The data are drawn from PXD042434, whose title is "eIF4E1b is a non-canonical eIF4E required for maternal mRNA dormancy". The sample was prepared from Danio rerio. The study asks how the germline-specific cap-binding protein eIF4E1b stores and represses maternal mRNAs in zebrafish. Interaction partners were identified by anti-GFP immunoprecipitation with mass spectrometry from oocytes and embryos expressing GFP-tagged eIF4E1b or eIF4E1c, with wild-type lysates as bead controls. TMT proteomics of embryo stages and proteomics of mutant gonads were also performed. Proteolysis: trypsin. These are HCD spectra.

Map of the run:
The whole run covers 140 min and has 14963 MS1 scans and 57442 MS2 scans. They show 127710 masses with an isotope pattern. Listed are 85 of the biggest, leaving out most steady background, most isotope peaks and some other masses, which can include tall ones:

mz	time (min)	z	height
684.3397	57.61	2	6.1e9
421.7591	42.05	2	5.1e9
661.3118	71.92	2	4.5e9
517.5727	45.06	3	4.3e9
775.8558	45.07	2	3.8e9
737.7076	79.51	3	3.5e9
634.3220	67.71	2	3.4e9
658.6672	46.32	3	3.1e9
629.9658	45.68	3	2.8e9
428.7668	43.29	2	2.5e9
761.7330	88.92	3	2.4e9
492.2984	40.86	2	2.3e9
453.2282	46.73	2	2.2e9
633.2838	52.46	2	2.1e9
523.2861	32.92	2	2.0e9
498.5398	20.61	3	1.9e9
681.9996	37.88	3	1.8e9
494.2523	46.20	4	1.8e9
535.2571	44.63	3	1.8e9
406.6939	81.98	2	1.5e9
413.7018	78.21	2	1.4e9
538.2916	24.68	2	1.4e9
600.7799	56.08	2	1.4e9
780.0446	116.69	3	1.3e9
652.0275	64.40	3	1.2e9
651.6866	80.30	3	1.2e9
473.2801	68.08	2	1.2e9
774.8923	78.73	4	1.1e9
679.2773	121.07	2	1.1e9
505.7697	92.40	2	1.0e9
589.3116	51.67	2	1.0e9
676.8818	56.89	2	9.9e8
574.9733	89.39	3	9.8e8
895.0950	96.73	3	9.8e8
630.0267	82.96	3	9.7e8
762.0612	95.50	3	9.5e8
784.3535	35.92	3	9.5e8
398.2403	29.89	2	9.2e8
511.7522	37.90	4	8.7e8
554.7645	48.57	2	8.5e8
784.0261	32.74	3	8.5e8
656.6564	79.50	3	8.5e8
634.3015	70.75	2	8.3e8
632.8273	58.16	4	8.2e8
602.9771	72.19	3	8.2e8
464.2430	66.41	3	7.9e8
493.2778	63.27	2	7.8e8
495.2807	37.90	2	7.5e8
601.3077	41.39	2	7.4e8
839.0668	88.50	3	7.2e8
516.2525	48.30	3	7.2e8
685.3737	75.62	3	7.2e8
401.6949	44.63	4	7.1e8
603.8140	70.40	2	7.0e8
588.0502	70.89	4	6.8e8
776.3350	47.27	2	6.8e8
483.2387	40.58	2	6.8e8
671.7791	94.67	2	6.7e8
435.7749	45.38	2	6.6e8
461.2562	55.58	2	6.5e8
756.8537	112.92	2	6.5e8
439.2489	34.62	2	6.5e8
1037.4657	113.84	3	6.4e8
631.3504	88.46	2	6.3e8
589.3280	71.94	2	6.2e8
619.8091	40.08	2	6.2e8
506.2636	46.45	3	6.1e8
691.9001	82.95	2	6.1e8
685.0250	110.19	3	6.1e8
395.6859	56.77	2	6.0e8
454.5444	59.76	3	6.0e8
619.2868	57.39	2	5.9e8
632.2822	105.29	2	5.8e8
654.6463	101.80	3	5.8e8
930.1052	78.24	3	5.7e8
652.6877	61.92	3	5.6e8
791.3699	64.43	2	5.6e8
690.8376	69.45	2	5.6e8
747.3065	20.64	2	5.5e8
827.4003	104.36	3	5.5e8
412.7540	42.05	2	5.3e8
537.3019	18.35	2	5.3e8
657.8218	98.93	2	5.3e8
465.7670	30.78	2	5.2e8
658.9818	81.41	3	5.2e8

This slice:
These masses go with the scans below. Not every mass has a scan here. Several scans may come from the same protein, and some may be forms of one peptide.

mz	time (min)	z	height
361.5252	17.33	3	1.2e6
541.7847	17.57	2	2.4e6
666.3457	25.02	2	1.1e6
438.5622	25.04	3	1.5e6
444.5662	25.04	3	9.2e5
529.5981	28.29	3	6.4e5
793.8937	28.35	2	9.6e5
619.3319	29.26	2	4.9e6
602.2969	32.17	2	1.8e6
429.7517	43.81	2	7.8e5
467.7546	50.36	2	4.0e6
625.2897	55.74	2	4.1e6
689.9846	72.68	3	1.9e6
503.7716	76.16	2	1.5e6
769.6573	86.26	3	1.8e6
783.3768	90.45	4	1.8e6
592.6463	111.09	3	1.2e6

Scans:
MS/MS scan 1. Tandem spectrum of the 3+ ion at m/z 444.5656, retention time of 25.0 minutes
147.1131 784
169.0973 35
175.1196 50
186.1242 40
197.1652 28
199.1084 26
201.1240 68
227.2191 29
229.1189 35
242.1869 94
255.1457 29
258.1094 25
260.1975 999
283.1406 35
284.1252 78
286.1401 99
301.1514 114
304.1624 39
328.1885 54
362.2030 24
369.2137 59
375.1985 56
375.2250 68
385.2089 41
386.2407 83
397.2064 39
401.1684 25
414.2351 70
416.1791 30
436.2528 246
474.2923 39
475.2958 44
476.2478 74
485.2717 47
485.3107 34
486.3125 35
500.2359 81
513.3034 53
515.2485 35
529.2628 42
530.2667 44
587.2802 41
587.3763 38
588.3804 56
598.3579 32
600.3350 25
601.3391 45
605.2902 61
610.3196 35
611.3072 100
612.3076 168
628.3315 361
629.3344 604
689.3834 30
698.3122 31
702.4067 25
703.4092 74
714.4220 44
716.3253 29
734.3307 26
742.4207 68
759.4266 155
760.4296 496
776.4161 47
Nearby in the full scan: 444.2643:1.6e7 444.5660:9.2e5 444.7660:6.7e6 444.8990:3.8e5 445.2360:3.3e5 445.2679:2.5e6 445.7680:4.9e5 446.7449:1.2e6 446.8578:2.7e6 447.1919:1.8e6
Top candidate: not identified
Several fragments fit a peptide of similar m/z: KGDIVDIK, 2+, precursor 444.26. Ions: y1 147.1131, b2 186.1242, y2 260.1975, b3 301.1514, y3 375.2250, b4 414.2351, y4 474.2923, b5 513.3034, y5 587.3763, b6 628.3315, y6 702.4067, y7 759.4266

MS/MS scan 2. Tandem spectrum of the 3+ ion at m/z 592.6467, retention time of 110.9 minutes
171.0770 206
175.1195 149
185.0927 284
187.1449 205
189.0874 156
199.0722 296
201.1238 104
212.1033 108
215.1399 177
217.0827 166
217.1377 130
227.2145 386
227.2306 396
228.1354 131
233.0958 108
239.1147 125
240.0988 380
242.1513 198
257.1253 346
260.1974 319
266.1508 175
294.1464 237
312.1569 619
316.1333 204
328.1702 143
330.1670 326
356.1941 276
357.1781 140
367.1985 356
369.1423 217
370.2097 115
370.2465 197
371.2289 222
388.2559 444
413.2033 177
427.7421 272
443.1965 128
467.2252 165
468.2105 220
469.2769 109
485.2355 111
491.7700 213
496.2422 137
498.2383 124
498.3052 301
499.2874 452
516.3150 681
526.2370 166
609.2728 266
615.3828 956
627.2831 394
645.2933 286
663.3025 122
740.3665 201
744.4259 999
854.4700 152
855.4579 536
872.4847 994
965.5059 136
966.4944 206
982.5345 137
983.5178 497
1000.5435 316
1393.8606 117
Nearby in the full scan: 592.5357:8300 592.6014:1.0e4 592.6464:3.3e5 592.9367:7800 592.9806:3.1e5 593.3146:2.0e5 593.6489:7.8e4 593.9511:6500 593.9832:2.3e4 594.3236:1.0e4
Top candidate: ESLMTTLQQEVQQLK, near certain
Protein: Ribosome-binding protein 1a (rrbp1a, B8A4D7)
Fragment matches:
y6	744.4259
y7	872.4847
y5	615.3828
y4	516.3150
b3-H2O	312.1569
y7-NH3	855.4579
y8-NH3	983.5178
y4-NH3	499.2874
y3	388.2559
int(QQ)	257.1253
b3	330.1670
y2	260.1974
y8	1000.5435
y4-H2O	498.3052
b2-H2O	199.0722
b6-H2O	645.2933
int(VQQ)	356.1941
y7-H2O++	427.7421
y3-NH3	371.2289
y8-H2O++	491.7700
int(TL-CO)	187.1449
int(LQ)	242.1513
y3-H2O	370.2465
int(TL)	215.1399
b2	217.0827
a2	189.0874
y7-H2O	854.4700
int(QEV)	357.1781
y8-H2O	982.5345
int(VQ)	228.1354
b4-H2O	443.1965
b6	663.3025
int(LQQ)	370.2097
int(QQEV)	485.2355
int(VQQL)	469.2769
int(MT)	233.0958
int(SL)	201.1238

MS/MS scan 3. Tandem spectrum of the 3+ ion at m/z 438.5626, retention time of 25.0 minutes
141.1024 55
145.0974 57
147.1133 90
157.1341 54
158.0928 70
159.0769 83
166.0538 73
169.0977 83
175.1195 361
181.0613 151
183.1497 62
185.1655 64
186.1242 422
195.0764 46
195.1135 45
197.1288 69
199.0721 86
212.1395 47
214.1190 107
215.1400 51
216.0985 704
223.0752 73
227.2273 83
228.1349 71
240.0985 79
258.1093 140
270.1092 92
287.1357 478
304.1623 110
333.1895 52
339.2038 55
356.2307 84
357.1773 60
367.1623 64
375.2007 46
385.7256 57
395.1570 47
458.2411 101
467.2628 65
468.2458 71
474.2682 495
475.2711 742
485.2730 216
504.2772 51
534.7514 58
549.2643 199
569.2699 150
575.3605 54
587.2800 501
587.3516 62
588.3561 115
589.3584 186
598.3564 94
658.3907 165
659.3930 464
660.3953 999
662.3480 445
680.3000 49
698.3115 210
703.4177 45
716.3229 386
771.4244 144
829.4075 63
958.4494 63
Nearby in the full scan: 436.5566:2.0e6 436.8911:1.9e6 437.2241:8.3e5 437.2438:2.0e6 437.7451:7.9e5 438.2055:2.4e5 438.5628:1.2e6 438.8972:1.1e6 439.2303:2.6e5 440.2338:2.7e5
Top candidate: KVQELEET[-18.0106]AER, likely / KVQELEE[-18.0106]TAER, long shot
The doubt is over which residue is modified.
Protein: Ribosome-binding protein 1a (rrbp1a, B8A4D7)
Fragment matches, assuming the first:
y5	587.2800
y2-NH3	287.1357
y6	716.3229
y1	175.1195
b4	485.2730
y6-H2O	698.3115
y5-H2O	569.2699
y2	304.1623
y4	458.2411
b5	598.3564
b3	356.2307
b4-NH3	468.2458
y1-NH3	158.0928
b4-H2O	467.2628
y8	958.4494
y7	829.4075
int(VQE)	357.1773
y9-H2O++	534.7514
b3-NH3	339.2038
y3	375.2007

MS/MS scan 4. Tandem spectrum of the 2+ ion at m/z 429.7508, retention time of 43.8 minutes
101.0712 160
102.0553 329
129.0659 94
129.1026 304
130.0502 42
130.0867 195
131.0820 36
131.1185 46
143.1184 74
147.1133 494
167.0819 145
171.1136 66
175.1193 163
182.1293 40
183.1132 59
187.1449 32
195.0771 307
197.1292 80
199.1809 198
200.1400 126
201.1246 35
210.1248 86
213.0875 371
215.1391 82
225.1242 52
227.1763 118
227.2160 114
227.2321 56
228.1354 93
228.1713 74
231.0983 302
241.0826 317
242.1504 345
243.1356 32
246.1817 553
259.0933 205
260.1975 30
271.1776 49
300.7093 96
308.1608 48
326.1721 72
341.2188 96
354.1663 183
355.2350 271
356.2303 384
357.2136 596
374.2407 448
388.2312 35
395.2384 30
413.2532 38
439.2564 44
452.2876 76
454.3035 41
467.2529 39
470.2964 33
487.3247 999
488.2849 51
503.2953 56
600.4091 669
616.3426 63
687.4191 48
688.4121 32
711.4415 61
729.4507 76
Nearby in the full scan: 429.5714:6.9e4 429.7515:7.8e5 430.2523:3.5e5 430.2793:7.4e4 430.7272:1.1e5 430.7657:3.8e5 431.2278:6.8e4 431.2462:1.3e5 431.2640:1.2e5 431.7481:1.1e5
Top candidate: EELLQVK, near certain
Protein: Ribosome-binding protein 1a (rrbp1a, B8A4D7)
Fragment matches:
y4	487.3247
y5	600.4091
y3-NH3	357.2136
y2	246.1817
y1	147.1133
y3	374.2407
y3-H2O	356.2303
int(LQ)	242.1504
a1	102.0553
b2-H2O	241.0826
y1-H2O	129.1026
a2	231.0983
int(LLQ)	355.2350
b2	259.0933
int(LL-CO)	199.1809
y1-NH3	130.0867
b3-H2O	354.1663
imm. Q	101.0712
int(QV-CO)	200.1400
int(LL)	227.1763
int(LQV)	341.2188
y5++	300.7093
int(QV)	228.1354
int(EL-CO)	215.1391
y6	729.4507
y2-H2O	228.1713
y6-H2O	711.4415
int(EL-H2O)	225.1242
int(LLQV)	454.3035
b4-H2O	467.2529
y4-NH3	470.2964
int(EL)	243.1356

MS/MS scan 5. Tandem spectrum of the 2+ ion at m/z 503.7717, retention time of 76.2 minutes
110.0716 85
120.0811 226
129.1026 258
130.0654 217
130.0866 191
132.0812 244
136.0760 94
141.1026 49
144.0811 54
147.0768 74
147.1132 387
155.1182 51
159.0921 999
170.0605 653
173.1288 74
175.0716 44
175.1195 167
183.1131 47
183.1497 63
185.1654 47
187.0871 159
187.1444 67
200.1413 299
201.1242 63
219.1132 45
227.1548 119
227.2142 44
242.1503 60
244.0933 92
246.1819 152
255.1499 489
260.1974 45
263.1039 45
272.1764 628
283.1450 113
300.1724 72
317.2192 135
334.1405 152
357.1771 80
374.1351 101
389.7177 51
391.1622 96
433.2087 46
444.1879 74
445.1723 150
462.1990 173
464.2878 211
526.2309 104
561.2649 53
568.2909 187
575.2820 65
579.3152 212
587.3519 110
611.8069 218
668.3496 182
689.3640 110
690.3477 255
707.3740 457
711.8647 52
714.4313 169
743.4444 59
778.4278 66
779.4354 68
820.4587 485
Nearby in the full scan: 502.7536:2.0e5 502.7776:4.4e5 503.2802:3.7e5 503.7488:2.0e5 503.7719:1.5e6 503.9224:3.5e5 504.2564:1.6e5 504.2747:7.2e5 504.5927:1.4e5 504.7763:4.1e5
Top candidate: WLQDFAVK, near certain
Protein: Ribosome-binding protein 1a (rrbp1a, B8A4D7)
Fragment matches:
imm. W	159.0921
a2	272.1764
y7	820.4587
y6	707.3740
y1	147.1132
y1-H2O	129.1026
y6-NH3	690.3477
imm. F	120.0811
y5	579.3152
y4	464.2878
y1-NH3	130.0866
int(QDFA)	462.1990
y2	246.1819
int(DFA)	334.1405
y3	317.2192
y6-H2O	689.3640
b4-NH3	526.2309
int(QDF)	391.1622
int(QD)	244.0933
int(LQD)	357.1771
b2	300.1724
int(LQ)	242.1503
int(DFAV)	433.2087
int(FA)	219.1132
int(DF)	263.1039

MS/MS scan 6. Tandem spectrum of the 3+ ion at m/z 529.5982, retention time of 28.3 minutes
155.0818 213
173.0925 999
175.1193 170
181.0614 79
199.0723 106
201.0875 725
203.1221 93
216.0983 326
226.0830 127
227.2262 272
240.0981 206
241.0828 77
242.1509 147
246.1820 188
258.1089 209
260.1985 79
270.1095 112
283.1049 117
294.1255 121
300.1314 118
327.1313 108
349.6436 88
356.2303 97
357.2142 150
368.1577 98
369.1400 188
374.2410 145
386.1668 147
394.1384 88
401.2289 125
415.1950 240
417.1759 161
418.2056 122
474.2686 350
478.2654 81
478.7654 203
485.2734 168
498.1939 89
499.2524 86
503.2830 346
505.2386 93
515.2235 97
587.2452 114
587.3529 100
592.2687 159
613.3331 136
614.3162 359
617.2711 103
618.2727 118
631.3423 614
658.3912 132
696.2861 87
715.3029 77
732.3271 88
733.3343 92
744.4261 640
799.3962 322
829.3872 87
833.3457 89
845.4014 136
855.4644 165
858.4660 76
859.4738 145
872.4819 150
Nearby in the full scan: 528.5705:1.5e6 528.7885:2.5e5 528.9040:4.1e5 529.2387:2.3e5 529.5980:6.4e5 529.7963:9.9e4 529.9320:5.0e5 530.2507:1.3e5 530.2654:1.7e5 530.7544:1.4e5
Top candidate: AESQGNQQLQEQVK, near certain
Protein: Ribosome-binding protein 1a (rrbp1a, B8A4D7)
Fragment matches:
a2	173.0925
b2	201.0875
y6	744.4261
y5	631.3423
y5-NH3	614.3162
y4	503.2830
int(SQ)	216.0983
int(QE)	258.1089
int(QE-H2O)	240.0981
y2	246.1820
y4-H2O	485.2734
y7-NH3	855.4644
y3-NH3	357.2142
y7	872.4819
int(QEQ)	386.1668
int(QL)	242.1509
y3	374.2410
y5-H2O	613.3331
int(QGN)	300.1314
b6	587.2452
b3-H2O	270.1095
int(QEQ-H2O)	368.1577
y3-H2O	356.2303
int(QLQE)	499.2524
b7	715.3029

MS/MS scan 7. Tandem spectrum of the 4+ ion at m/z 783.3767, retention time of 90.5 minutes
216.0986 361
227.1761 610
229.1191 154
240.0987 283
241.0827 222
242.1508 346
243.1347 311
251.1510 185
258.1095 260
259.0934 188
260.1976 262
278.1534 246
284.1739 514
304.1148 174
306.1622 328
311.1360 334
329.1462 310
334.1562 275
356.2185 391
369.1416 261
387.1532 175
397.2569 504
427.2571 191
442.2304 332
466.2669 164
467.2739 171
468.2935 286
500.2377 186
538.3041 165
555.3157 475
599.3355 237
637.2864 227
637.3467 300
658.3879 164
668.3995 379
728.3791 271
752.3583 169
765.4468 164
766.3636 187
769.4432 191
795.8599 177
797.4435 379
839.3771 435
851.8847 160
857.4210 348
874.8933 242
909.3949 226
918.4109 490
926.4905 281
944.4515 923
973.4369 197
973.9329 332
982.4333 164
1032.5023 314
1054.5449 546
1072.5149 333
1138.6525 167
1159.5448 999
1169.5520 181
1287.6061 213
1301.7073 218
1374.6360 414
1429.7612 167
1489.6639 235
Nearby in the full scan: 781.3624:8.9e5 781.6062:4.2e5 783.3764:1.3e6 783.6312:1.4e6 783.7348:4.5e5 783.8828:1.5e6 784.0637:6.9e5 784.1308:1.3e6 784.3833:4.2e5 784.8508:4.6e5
Top candidate: LLEAQLEEQLQSASTDSQSQSEEMAHLK, near certain
Protein: Ribosome-binding protein 1a (rrbp1a, B8A4D7)
Fragment matches:
y10	1159.5448
y8	944.4515
b2	227.1761
b9	1054.5449
y3	397.2569
y17++	918.4109
b5	555.3157
y15++	839.3771
y12	1374.6360
b3	356.2185
b7	797.4435
b6	668.3995
int(QS)	216.0986
y7	857.4210
int(QL)	242.1508
int(EAQ-H2O)	311.1360
y9	1072.5149
y18-NH3++	973.9329
int(LEAQ)	442.2304
int(LE)	243.1347
int(EAQ)	329.1462
y4	468.2935
int(EQ-H2O)	240.0987
b8	926.4905
y6	728.3791
y2	260.1976
int(EEQ-H2O)	369.1416
int(EQ)	258.1095
y16++	874.8933
y5	599.3355
y13	1489.6639
int(EE-H2O)	241.0827
y11	1287.6061
y18-H2O++	973.4369
b4	427.2571
a7	769.4432
int(EE)	259.0934
int(QLEE)	500.2377
int(HL)	251.1510
y14++	795.8599
int(EEQ)	387.1532
int(STD)	304.1148
y18++	982.4333

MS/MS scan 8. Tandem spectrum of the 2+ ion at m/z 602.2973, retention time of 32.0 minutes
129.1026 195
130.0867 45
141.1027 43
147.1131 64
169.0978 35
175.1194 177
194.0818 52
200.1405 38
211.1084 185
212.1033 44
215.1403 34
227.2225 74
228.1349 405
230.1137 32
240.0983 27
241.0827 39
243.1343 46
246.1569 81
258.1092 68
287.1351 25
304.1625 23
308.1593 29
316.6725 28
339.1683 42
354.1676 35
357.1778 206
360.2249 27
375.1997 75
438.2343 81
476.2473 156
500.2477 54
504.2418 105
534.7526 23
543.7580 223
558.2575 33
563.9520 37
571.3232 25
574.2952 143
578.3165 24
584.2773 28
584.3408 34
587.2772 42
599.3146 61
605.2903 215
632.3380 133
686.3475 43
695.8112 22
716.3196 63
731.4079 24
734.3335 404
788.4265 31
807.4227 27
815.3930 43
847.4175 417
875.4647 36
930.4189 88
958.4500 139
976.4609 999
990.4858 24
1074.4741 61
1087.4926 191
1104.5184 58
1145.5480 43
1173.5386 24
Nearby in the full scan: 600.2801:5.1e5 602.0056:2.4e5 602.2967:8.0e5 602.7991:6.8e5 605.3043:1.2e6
Top candidate: VQELEETAER, near certain
Protein: Ribosome-binding protein 1a (rrbp1a, B8A4D7)
Fragment matches:
y8	976.4609
y7	847.4175
b2	228.1349
y6	734.3335
y9-H2O++	543.7580
y5	605.2903
b3	357.1778
y9-NH3	1087.4926
b2-NH3	211.1084
y1	175.1194
y4	476.2473
y8-H2O	958.4500
y3	375.1997
int(QE)	258.1092
y6-H2O	716.3196
y9	1104.5184
int(EL)	243.1343
y5-H2O	587.2772
b3-H2O	339.1683
a2	200.1405
int(EL-CO)	215.1403
int(QE-CO)	230.1137
int(QE-H2O)	240.0983
y2-NH3	287.1351
y2	304.1625

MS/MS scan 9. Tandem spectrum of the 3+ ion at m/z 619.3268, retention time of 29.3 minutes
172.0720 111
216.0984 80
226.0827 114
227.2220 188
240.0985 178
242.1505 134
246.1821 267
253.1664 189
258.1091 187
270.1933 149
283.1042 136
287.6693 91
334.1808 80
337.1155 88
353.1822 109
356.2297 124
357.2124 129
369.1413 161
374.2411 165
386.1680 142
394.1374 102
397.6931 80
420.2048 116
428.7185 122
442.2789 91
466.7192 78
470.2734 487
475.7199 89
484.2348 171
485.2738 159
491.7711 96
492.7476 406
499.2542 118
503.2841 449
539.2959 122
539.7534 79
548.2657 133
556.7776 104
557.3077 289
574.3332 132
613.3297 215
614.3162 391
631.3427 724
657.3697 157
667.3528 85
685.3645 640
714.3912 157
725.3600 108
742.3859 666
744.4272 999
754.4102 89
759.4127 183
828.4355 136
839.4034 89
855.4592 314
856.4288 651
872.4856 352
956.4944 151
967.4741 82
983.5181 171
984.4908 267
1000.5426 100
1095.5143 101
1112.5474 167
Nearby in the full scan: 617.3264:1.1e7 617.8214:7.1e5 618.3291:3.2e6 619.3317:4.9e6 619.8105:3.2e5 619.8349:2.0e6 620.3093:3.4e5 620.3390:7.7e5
Relative to scan 6, the neutral mass is about 269.19 Da heavier. Shared peaks include that scan's y2, y3, y4, y5, y6 and y7. Moved by the same mass: that scan's b2 to 470.2734 (b4 here), b6 to 856.4288 (b8 here), b7 to 984.4908 (b9 here).
Top candidate: LRAESQGNQQLQEQVK, near certain
Protein: Ribosome-binding protein 1a (rrbp1a, B8A4D7)
Fragment matches:
y6	744.4272
y5	631.3427
b7	742.3859
b8	856.4288
b6	685.3645
b4	470.2734
y4	503.2841
b9++	492.7476
y5-NH3	614.3162
y7	872.4856
y7-NH3	855.4592
b5	557.3077
b9	984.4908
y2	246.1821
b2-NH3	253.1664
int(QE)	258.1091
int(QE-H2O)	240.0985
b9-NH3++	484.2348
y8-NH3	983.5181
b10	1112.5474
y3	374.2411
y4-H2O	485.2738
a7	714.3912
a6	657.3697
a9	956.4944
b2	270.1933
int(QEQ)	386.1680
a8	828.4355
int(QL)	242.1505
b10-NH3++	548.2657
y3-NH3	357.2124
y3-H2O	356.2297
b5-H2O	539.2959
b8++	428.7185
int(QLQE)	499.2542
b8-NH3++	420.2048
int(GN)	172.0720
b7-NH3	725.3600
b10++	556.7776
b10-NH3	1095.5143
y8	1000.5426
y8-H2O++	491.7711
a4	442.2789
b8-NH3	839.4034
b6-H2O	667.3528
b6-H2O++	334.1808
int(SQ)	216.0984

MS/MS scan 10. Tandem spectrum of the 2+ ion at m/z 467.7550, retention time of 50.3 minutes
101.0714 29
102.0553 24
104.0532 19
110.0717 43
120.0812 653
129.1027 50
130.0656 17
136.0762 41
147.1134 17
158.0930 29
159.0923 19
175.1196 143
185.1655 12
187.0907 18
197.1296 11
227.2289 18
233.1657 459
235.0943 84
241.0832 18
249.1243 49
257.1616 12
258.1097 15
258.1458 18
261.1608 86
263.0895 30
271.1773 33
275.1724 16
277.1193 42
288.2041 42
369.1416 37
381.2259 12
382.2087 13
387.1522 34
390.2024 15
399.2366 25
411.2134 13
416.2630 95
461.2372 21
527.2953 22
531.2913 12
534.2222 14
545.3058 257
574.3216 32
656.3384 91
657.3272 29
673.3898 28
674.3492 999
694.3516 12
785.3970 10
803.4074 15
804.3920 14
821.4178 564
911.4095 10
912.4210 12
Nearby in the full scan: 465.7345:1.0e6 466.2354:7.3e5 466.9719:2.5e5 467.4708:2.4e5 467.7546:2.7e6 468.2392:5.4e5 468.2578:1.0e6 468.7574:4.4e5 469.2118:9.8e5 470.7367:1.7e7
Top candidate: LFEEQIR, very likely
Protein: Ribosome-binding protein 1a (rrbp1a, B8A4D7)
Fragment matches:
y5	674.3492
imm. F	120.0812
y6	821.4178
a2	233.1657
y4	545.3058
y1	175.1196
y3	416.2630
y5-H2O	656.3384
b2	261.1608
int(FE-CO)	249.1243
y2	288.2041
int(FE)	277.1193
int(EEQ-H2O)	369.1416
int(EEQ)	387.1522
y2-NH3	271.1773
imm. Q	101.0714
y1-NH3	158.0930
y5-NH3	657.3272
y3-NH3	399.2366
imm. E	102.0553
y4-H2O	527.2953
y6-H2O	803.4074
b3	390.2024
int(EQ)	258.1097
int(FEEQ)	534.2222
y6-NH3	804.3920
y6++	411.2134

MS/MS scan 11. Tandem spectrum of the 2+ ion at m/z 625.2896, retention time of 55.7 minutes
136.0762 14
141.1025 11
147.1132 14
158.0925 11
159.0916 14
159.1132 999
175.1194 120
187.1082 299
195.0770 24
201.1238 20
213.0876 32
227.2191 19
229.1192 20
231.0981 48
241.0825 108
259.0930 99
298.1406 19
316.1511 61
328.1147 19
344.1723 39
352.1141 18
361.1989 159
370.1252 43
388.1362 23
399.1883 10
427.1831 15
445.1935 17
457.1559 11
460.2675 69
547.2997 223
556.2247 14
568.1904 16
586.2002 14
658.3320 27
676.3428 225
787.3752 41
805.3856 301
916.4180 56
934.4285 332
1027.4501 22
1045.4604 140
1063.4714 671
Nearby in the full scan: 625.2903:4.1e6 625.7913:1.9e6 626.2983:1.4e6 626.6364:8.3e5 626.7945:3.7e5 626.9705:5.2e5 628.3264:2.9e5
Top candidate: SVEEEESVWR, near certain
Protein: Ribosome-binding protein 1a (rrbp1a, B8A4D7)
Fragment matches:
a2	159.1132
y8	1063.4714
y7	934.4285
y6	805.3856
b2	187.1082
y5	676.3428
y4	547.2997
y2	361.1989
y8-H2O	1045.4604
y1	175.1194
int(EE-H2O)	241.0825
int(EE)	259.0930
y3	460.2675
b3	316.1511
y7-H2O	916.4180
int(EE-CO)	231.0981
int(EEE-H2O)	370.1252
y6-H2O	787.3752
y2-NH3	344.1723
y5-H2O	658.3320
int(EEE)	388.1362
int(VE)	229.1192
int(VE-CO)	201.1238
b3-H2O	298.1406
b4	445.1935
b4-H2O	427.1831
imm. W	159.0916
b5-H2O	556.2247
y1-NH3	158.0925

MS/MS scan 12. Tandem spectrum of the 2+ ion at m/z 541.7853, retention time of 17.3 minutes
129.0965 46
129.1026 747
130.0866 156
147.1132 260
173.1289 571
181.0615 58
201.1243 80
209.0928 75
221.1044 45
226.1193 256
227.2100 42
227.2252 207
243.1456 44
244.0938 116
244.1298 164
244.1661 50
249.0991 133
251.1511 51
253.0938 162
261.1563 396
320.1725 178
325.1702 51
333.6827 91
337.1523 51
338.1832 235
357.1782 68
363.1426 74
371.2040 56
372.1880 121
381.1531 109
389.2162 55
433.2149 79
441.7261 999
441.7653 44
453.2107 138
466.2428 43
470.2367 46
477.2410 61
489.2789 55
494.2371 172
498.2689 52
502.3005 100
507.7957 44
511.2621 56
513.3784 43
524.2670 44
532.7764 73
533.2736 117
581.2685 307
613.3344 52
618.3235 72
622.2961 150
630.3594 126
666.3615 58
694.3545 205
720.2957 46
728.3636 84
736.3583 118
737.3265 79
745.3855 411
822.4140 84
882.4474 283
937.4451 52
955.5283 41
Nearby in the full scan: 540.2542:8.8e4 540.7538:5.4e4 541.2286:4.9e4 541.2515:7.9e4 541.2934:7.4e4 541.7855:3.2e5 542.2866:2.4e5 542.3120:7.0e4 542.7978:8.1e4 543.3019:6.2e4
Top candidate: SLHDQLQNK, near certain
Protein: Ribosome-binding protein 1a (rrbp1a, B8A4D7)
Fragment matches:
y7++	441.7261
y1-H2O	129.1026
a2	173.1289
y6	745.3855
y2	261.1563
b5	581.2685
y7	882.4474
y1	147.1132
b3	338.1832
b6	694.3545
b3-H2O	320.1725
int(LHDQ)	494.2371
y2-NH3	244.1298
int(HD)	253.0938
y1-NH3	130.0866
b4	453.2107
y5	630.3594
y3-NH3	372.1880
prec-NH3++	533.2736
int(DQ)	244.0938
int(HDQ)	381.1531
y4	502.3005
y6-NH3	728.3636
b7	822.4140
b2	201.1243
y7-NH3++	433.2149
prec-H2O++	532.7764
int(DQL)	357.1782
a6	666.3615
y3-H2O	371.2040
y3	389.2162
y5-NH3	613.3344
y8++	498.2689
int(LH)	251.1511
y2-H2O	243.1456

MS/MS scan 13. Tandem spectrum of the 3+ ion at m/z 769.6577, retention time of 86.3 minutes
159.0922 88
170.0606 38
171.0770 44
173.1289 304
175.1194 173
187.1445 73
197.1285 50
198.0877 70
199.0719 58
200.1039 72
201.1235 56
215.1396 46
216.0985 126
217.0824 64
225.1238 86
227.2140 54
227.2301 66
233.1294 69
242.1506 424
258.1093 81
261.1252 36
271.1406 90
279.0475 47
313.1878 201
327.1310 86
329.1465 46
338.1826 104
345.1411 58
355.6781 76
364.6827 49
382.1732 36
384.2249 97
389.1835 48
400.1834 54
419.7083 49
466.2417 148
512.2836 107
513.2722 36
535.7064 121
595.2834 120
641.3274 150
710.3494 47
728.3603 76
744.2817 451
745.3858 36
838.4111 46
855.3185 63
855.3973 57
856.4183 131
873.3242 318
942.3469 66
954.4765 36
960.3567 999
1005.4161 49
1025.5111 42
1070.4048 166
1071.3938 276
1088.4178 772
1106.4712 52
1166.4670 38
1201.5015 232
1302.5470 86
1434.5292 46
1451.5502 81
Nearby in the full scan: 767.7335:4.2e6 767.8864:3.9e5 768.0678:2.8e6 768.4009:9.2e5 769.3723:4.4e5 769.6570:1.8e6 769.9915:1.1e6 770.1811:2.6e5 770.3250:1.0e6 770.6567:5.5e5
Top candidate: LQAAQESQC[+45.9877]TLQSEC[+45.9877]EQYR, very likely
Protein: Ribosome-binding protein 1a (rrbp1a, B8A4D7)
Fragment matches:
y7	960.3567
y8	1088.4178
y5	744.2817
b2	242.1506
y6	873.3242
y8-NH3	1071.3938
y9	1201.5015
b3	313.1878
y1	175.1194
y8-H2O	1070.4048
b6	641.3274
y3	466.2417
b8	856.4183
int(SQ)	216.0985
y8-H2O++	535.7064
y4	595.2834
b5	512.2836
y2	338.1826
b4	384.2249
int(QAA)	271.1406
int(QES-H2O)	327.1310
y10	1302.5470
b2-NH3	225.1238
int(QE)	258.1093
y11	1451.5502
b7	728.3603
int(TL-CO)	187.1445
int(QA)	200.1039
int(SQ-H2O)	198.0877
y7-H2O	942.3469
int(ES)	217.0824
y6-H2O	855.3185
int(ES-H2O)	199.0719
int(QES)	345.1411
int(AAQE)	400.1834
b10	1106.4712
int(TL-H2O)	197.1285
b9	1005.4161
int(EC[+45.9877])	279.0475
b7-H2O	710.3494
int(TL)	215.1396
int(AQE)	329.1465
b8-H2O	838.4111
y11-NH3	1434.5292

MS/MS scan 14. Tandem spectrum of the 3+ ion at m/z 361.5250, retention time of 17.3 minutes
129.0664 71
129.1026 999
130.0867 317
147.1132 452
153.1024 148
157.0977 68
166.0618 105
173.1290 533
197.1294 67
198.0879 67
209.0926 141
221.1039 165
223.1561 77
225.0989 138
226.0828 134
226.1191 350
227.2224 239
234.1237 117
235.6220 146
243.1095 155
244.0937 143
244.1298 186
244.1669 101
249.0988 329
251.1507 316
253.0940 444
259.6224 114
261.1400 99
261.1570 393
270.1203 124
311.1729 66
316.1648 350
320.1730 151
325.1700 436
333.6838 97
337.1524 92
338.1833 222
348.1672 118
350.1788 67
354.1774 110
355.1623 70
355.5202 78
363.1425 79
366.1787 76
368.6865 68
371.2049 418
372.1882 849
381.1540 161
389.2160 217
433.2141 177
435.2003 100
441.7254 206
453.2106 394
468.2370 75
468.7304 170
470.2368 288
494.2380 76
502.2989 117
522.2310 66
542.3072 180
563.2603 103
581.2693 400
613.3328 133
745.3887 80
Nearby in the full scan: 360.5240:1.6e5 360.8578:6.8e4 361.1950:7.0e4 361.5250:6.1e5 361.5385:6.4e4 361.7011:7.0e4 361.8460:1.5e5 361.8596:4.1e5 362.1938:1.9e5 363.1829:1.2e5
Same neutral mass as scan 12, in a different charge state and at about the same time. Shared peaks include scan 12's b4, b5, y1, y2, y3, y4, y6 and y7++.
Top candidate: SLHDQLQNK, near certain
Protein: Ribosome-binding protein 1a (rrbp1a, B8A4D7)
Fragment matches:
y1-H2O	129.1026
y3-NH3	372.1882
a2	173.1290
y1	147.1132
int(HD)	253.0940
y3-H2O	371.2049
b5	581.2693
b4	453.2106
y2	261.1570
y1-NH3	130.0867
int(LH)	251.1507
b3	338.1833
y3	389.2160
y7++	441.7254
y2-NH3	244.1298
y7-NH3++	433.2141
b8++	468.7304
int(HDQ)	381.1540
int(QN)	243.1095
b3-H2O	320.1730
int(DQ)	244.0937
int(HD-CO)	225.0989
y5-NH3	613.3328
y4	502.2989
b5-H2O	563.2603
b4-H2O	435.2003
y6	745.3887
prec-H2O+++	355.5202
int(LH-CO)	223.1561
int(LHDQ)	494.2380
int(LHD)	366.1787

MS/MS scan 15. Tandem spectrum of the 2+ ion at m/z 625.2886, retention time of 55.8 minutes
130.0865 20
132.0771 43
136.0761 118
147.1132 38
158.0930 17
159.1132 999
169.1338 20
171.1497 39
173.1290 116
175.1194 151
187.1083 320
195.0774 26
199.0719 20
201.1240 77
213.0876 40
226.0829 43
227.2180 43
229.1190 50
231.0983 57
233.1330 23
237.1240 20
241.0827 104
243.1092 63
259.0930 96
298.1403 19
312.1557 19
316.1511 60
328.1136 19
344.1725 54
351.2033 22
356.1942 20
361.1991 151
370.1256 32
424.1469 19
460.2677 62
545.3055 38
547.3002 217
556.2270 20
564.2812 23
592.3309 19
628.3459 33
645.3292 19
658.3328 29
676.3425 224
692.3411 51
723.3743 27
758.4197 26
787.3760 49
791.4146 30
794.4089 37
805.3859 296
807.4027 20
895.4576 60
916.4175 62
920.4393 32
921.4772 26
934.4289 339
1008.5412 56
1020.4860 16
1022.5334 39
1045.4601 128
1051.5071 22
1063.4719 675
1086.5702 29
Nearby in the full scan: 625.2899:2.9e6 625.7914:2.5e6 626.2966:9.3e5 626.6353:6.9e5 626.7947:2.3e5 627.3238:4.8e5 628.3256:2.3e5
Same precursor as scan 11 and at about the same time. Shared peaks include scan 11's y1, y2, y3, y4, y5, y6, y7 and y8.
Top candidate: SVEEEESVWR, near certain
Protein: Ribosome-binding protein 1a (rrbp1a, B8A4D7)
Fragment matches:
a2	159.1132
y8	1063.4719
y7	934.4289
b2	187.1083
y6	805.3859
y5	676.3425
y4	547.3002
y1	175.1194
y2	361.1991
y8-H2O	1045.4601
int(EE-H2O)	241.0827
int(EE)	259.0930
int(VE-CO)	201.1240
y7-H2O	916.4175
y3	460.2677
b3	316.1511
int(EE-CO)	231.0983
y2-NH3	344.1725
int(VE)	229.1190
y6-H2O	787.3760
y5-H2O	658.3328
b5-H2O	556.2270
b3-H2O	298.1403
y1-NH3	158.0930
Probably co-isolated: NQLTAMSSSLAK, 2+, precursor 625.83. Ions: y1 147.1132, b2 243.1092, b3 356.1942, y6 592.3309, y7 723.3743, y8 794.4089, y9 895.4576, y10 1008.5412

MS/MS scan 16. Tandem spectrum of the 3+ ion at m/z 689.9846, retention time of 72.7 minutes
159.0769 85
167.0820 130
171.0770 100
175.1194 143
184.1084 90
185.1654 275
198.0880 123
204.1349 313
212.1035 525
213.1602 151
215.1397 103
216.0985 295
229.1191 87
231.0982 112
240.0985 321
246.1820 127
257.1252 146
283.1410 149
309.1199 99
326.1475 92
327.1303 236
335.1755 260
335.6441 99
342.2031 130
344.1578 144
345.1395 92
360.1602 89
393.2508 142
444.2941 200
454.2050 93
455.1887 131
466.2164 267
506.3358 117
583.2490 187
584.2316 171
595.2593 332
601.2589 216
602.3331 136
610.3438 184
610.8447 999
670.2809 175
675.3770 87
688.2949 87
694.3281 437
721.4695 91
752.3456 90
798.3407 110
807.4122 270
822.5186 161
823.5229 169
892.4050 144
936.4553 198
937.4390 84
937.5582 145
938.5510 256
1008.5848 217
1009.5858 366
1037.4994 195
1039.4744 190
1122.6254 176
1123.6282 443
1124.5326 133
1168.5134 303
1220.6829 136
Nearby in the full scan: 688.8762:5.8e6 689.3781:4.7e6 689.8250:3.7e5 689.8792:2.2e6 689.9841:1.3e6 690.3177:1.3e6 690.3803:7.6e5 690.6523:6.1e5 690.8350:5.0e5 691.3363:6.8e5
Top candidate: QQSQESQQSTEIVEMMGK, near certain
Protein: Ribosome-binding protein 1a (rrbp1a, B8A4D7)
Fragment matches:
y6	694.3281
y5	595.2593
b2-NH3	240.0985
y2	204.1349
y7	807.4122
y4	466.2164
y3	335.1755
b3-NH3	327.1303
b5	601.2589
y8	936.4553
y9	1037.4994
b5-H2O	583.2490
b6-H2O	670.2809
b5-NH3	584.2316
b2	257.1252
b3	344.1578
y10	1124.5326
b4-NH3	455.1887
int(EIV)	342.2031
b7-H2O	798.3407
b4-H2O	454.2050
int(SQE)	345.1395
b3-H2O	326.1475
int(VEM)	360.1602
b6	688.2949

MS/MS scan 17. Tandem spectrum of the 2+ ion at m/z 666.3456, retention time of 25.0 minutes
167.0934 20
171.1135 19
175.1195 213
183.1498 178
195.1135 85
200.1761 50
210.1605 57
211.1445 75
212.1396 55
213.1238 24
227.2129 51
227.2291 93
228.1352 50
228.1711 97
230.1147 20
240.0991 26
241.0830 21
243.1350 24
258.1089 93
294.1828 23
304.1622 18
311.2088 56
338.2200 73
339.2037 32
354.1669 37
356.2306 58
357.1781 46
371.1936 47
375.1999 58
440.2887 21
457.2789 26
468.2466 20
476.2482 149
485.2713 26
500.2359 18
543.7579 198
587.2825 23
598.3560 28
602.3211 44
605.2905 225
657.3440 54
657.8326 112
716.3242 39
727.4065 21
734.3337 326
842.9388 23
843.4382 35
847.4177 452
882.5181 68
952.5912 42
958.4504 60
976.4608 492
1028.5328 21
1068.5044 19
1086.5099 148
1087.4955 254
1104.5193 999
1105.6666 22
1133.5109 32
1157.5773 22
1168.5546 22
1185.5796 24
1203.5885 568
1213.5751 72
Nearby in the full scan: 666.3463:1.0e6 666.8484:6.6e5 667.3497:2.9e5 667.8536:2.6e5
Relative to scan 8, this peptide measures about 128.10 Da heavier. The peaks in common include that scan's y2, y3, y4, y5, y6, y7, y8 and y9. Shifted by that mass: scan 8's b2 to 356.2306 (b3 here), b3 to 485.2713 (b4 here).
Top candidate: KVQELEETAER, near certain
Protein: Ribosome-binding protein 1a (rrbp1a, B8A4D7)
Fragment matches:
y9	1104.5193
y10	1203.5885
y8	976.4608
y7	847.4177
y6	734.3337
y9-NH3	1087.4955
y5	605.2905
y1	175.1195
y9-H2O++	543.7579
y4	476.2482
y9-H2O	1086.5099
prec-NH3++	657.8326
b2	228.1711
int(QE)	258.1089
b2-NH3	211.1445
b3-H2O	338.2200
y8-H2O	958.4504
y3	375.1999
b3	356.2306
b2-H2O	210.1605
prec-H2O++	657.3440
a2	200.1761
int(VQ)	228.1352
int(QEL)	371.1936
int(VQE)	357.1781
y6-H2O	716.3242
b3-NH3	339.2037
b5	598.3560
int(QE-H2O)	240.0991
a4	457.2789
b4	485.2713
int(EL)	243.1350
y10-H2O	1185.5796
y5-H2O	587.2825
b10	1157.5773
b6	727.4065
b9	1028.5328
b4-NH3	468.2466
int(QE-CO)	230.1147
int(QELE)	500.2359
y2	304.1622

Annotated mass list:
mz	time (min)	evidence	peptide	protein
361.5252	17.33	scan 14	SLHDQLQNK	rrbp1a
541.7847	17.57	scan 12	SLHDQLQNK	rrbp1a
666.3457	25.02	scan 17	KVQELEETAER	rrbp1a
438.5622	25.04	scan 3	KVQELEET[-18.0106]AER (site uncertain)	rrbp1a
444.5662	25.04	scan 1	unlabelled	-
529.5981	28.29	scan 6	AESQGNQQLQEQVK	rrbp1a
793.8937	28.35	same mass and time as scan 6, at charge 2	AESQGNQQLQEQVK	rrbp1a
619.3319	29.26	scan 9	LRAESQGNQQLQEQVK	rrbp1a
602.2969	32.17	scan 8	VQELEETAER	rrbp1a
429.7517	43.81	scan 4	EELLQVK	rrbp1a
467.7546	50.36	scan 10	LFEEQIR	rrbp1a
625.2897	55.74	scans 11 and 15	SVEEEESVWR	rrbp1a
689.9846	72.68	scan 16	QQSQESQQSTEIVEMMGK	rrbp1a
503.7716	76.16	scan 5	WLQDFAVK	rrbp1a
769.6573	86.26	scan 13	LQAAQESQC[+45.9877]TLQSEC[+45.9877]EQYR	rrbp1a
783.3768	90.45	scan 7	LLEAQLEEQLQSASTDSQSQSEEMAHLK	rrbp1a
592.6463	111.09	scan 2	ESLMTTLQQEVQQLK	rrbp1a

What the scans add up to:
- Scans 2, 3, 4, 5, 6, 7, 8, 9, 10, 11, 12, 13, 14, 15, 16 and 17: 13 peptides of Ribosome-binding protein 1a (rrbp1a, B8A4D7). These scans cover residues 924-930, 958-972, 1016-1023, 1032-1068, 1084-1093, 1109-1163, 1185-1191 and 1316-1324 of its 1336 residues.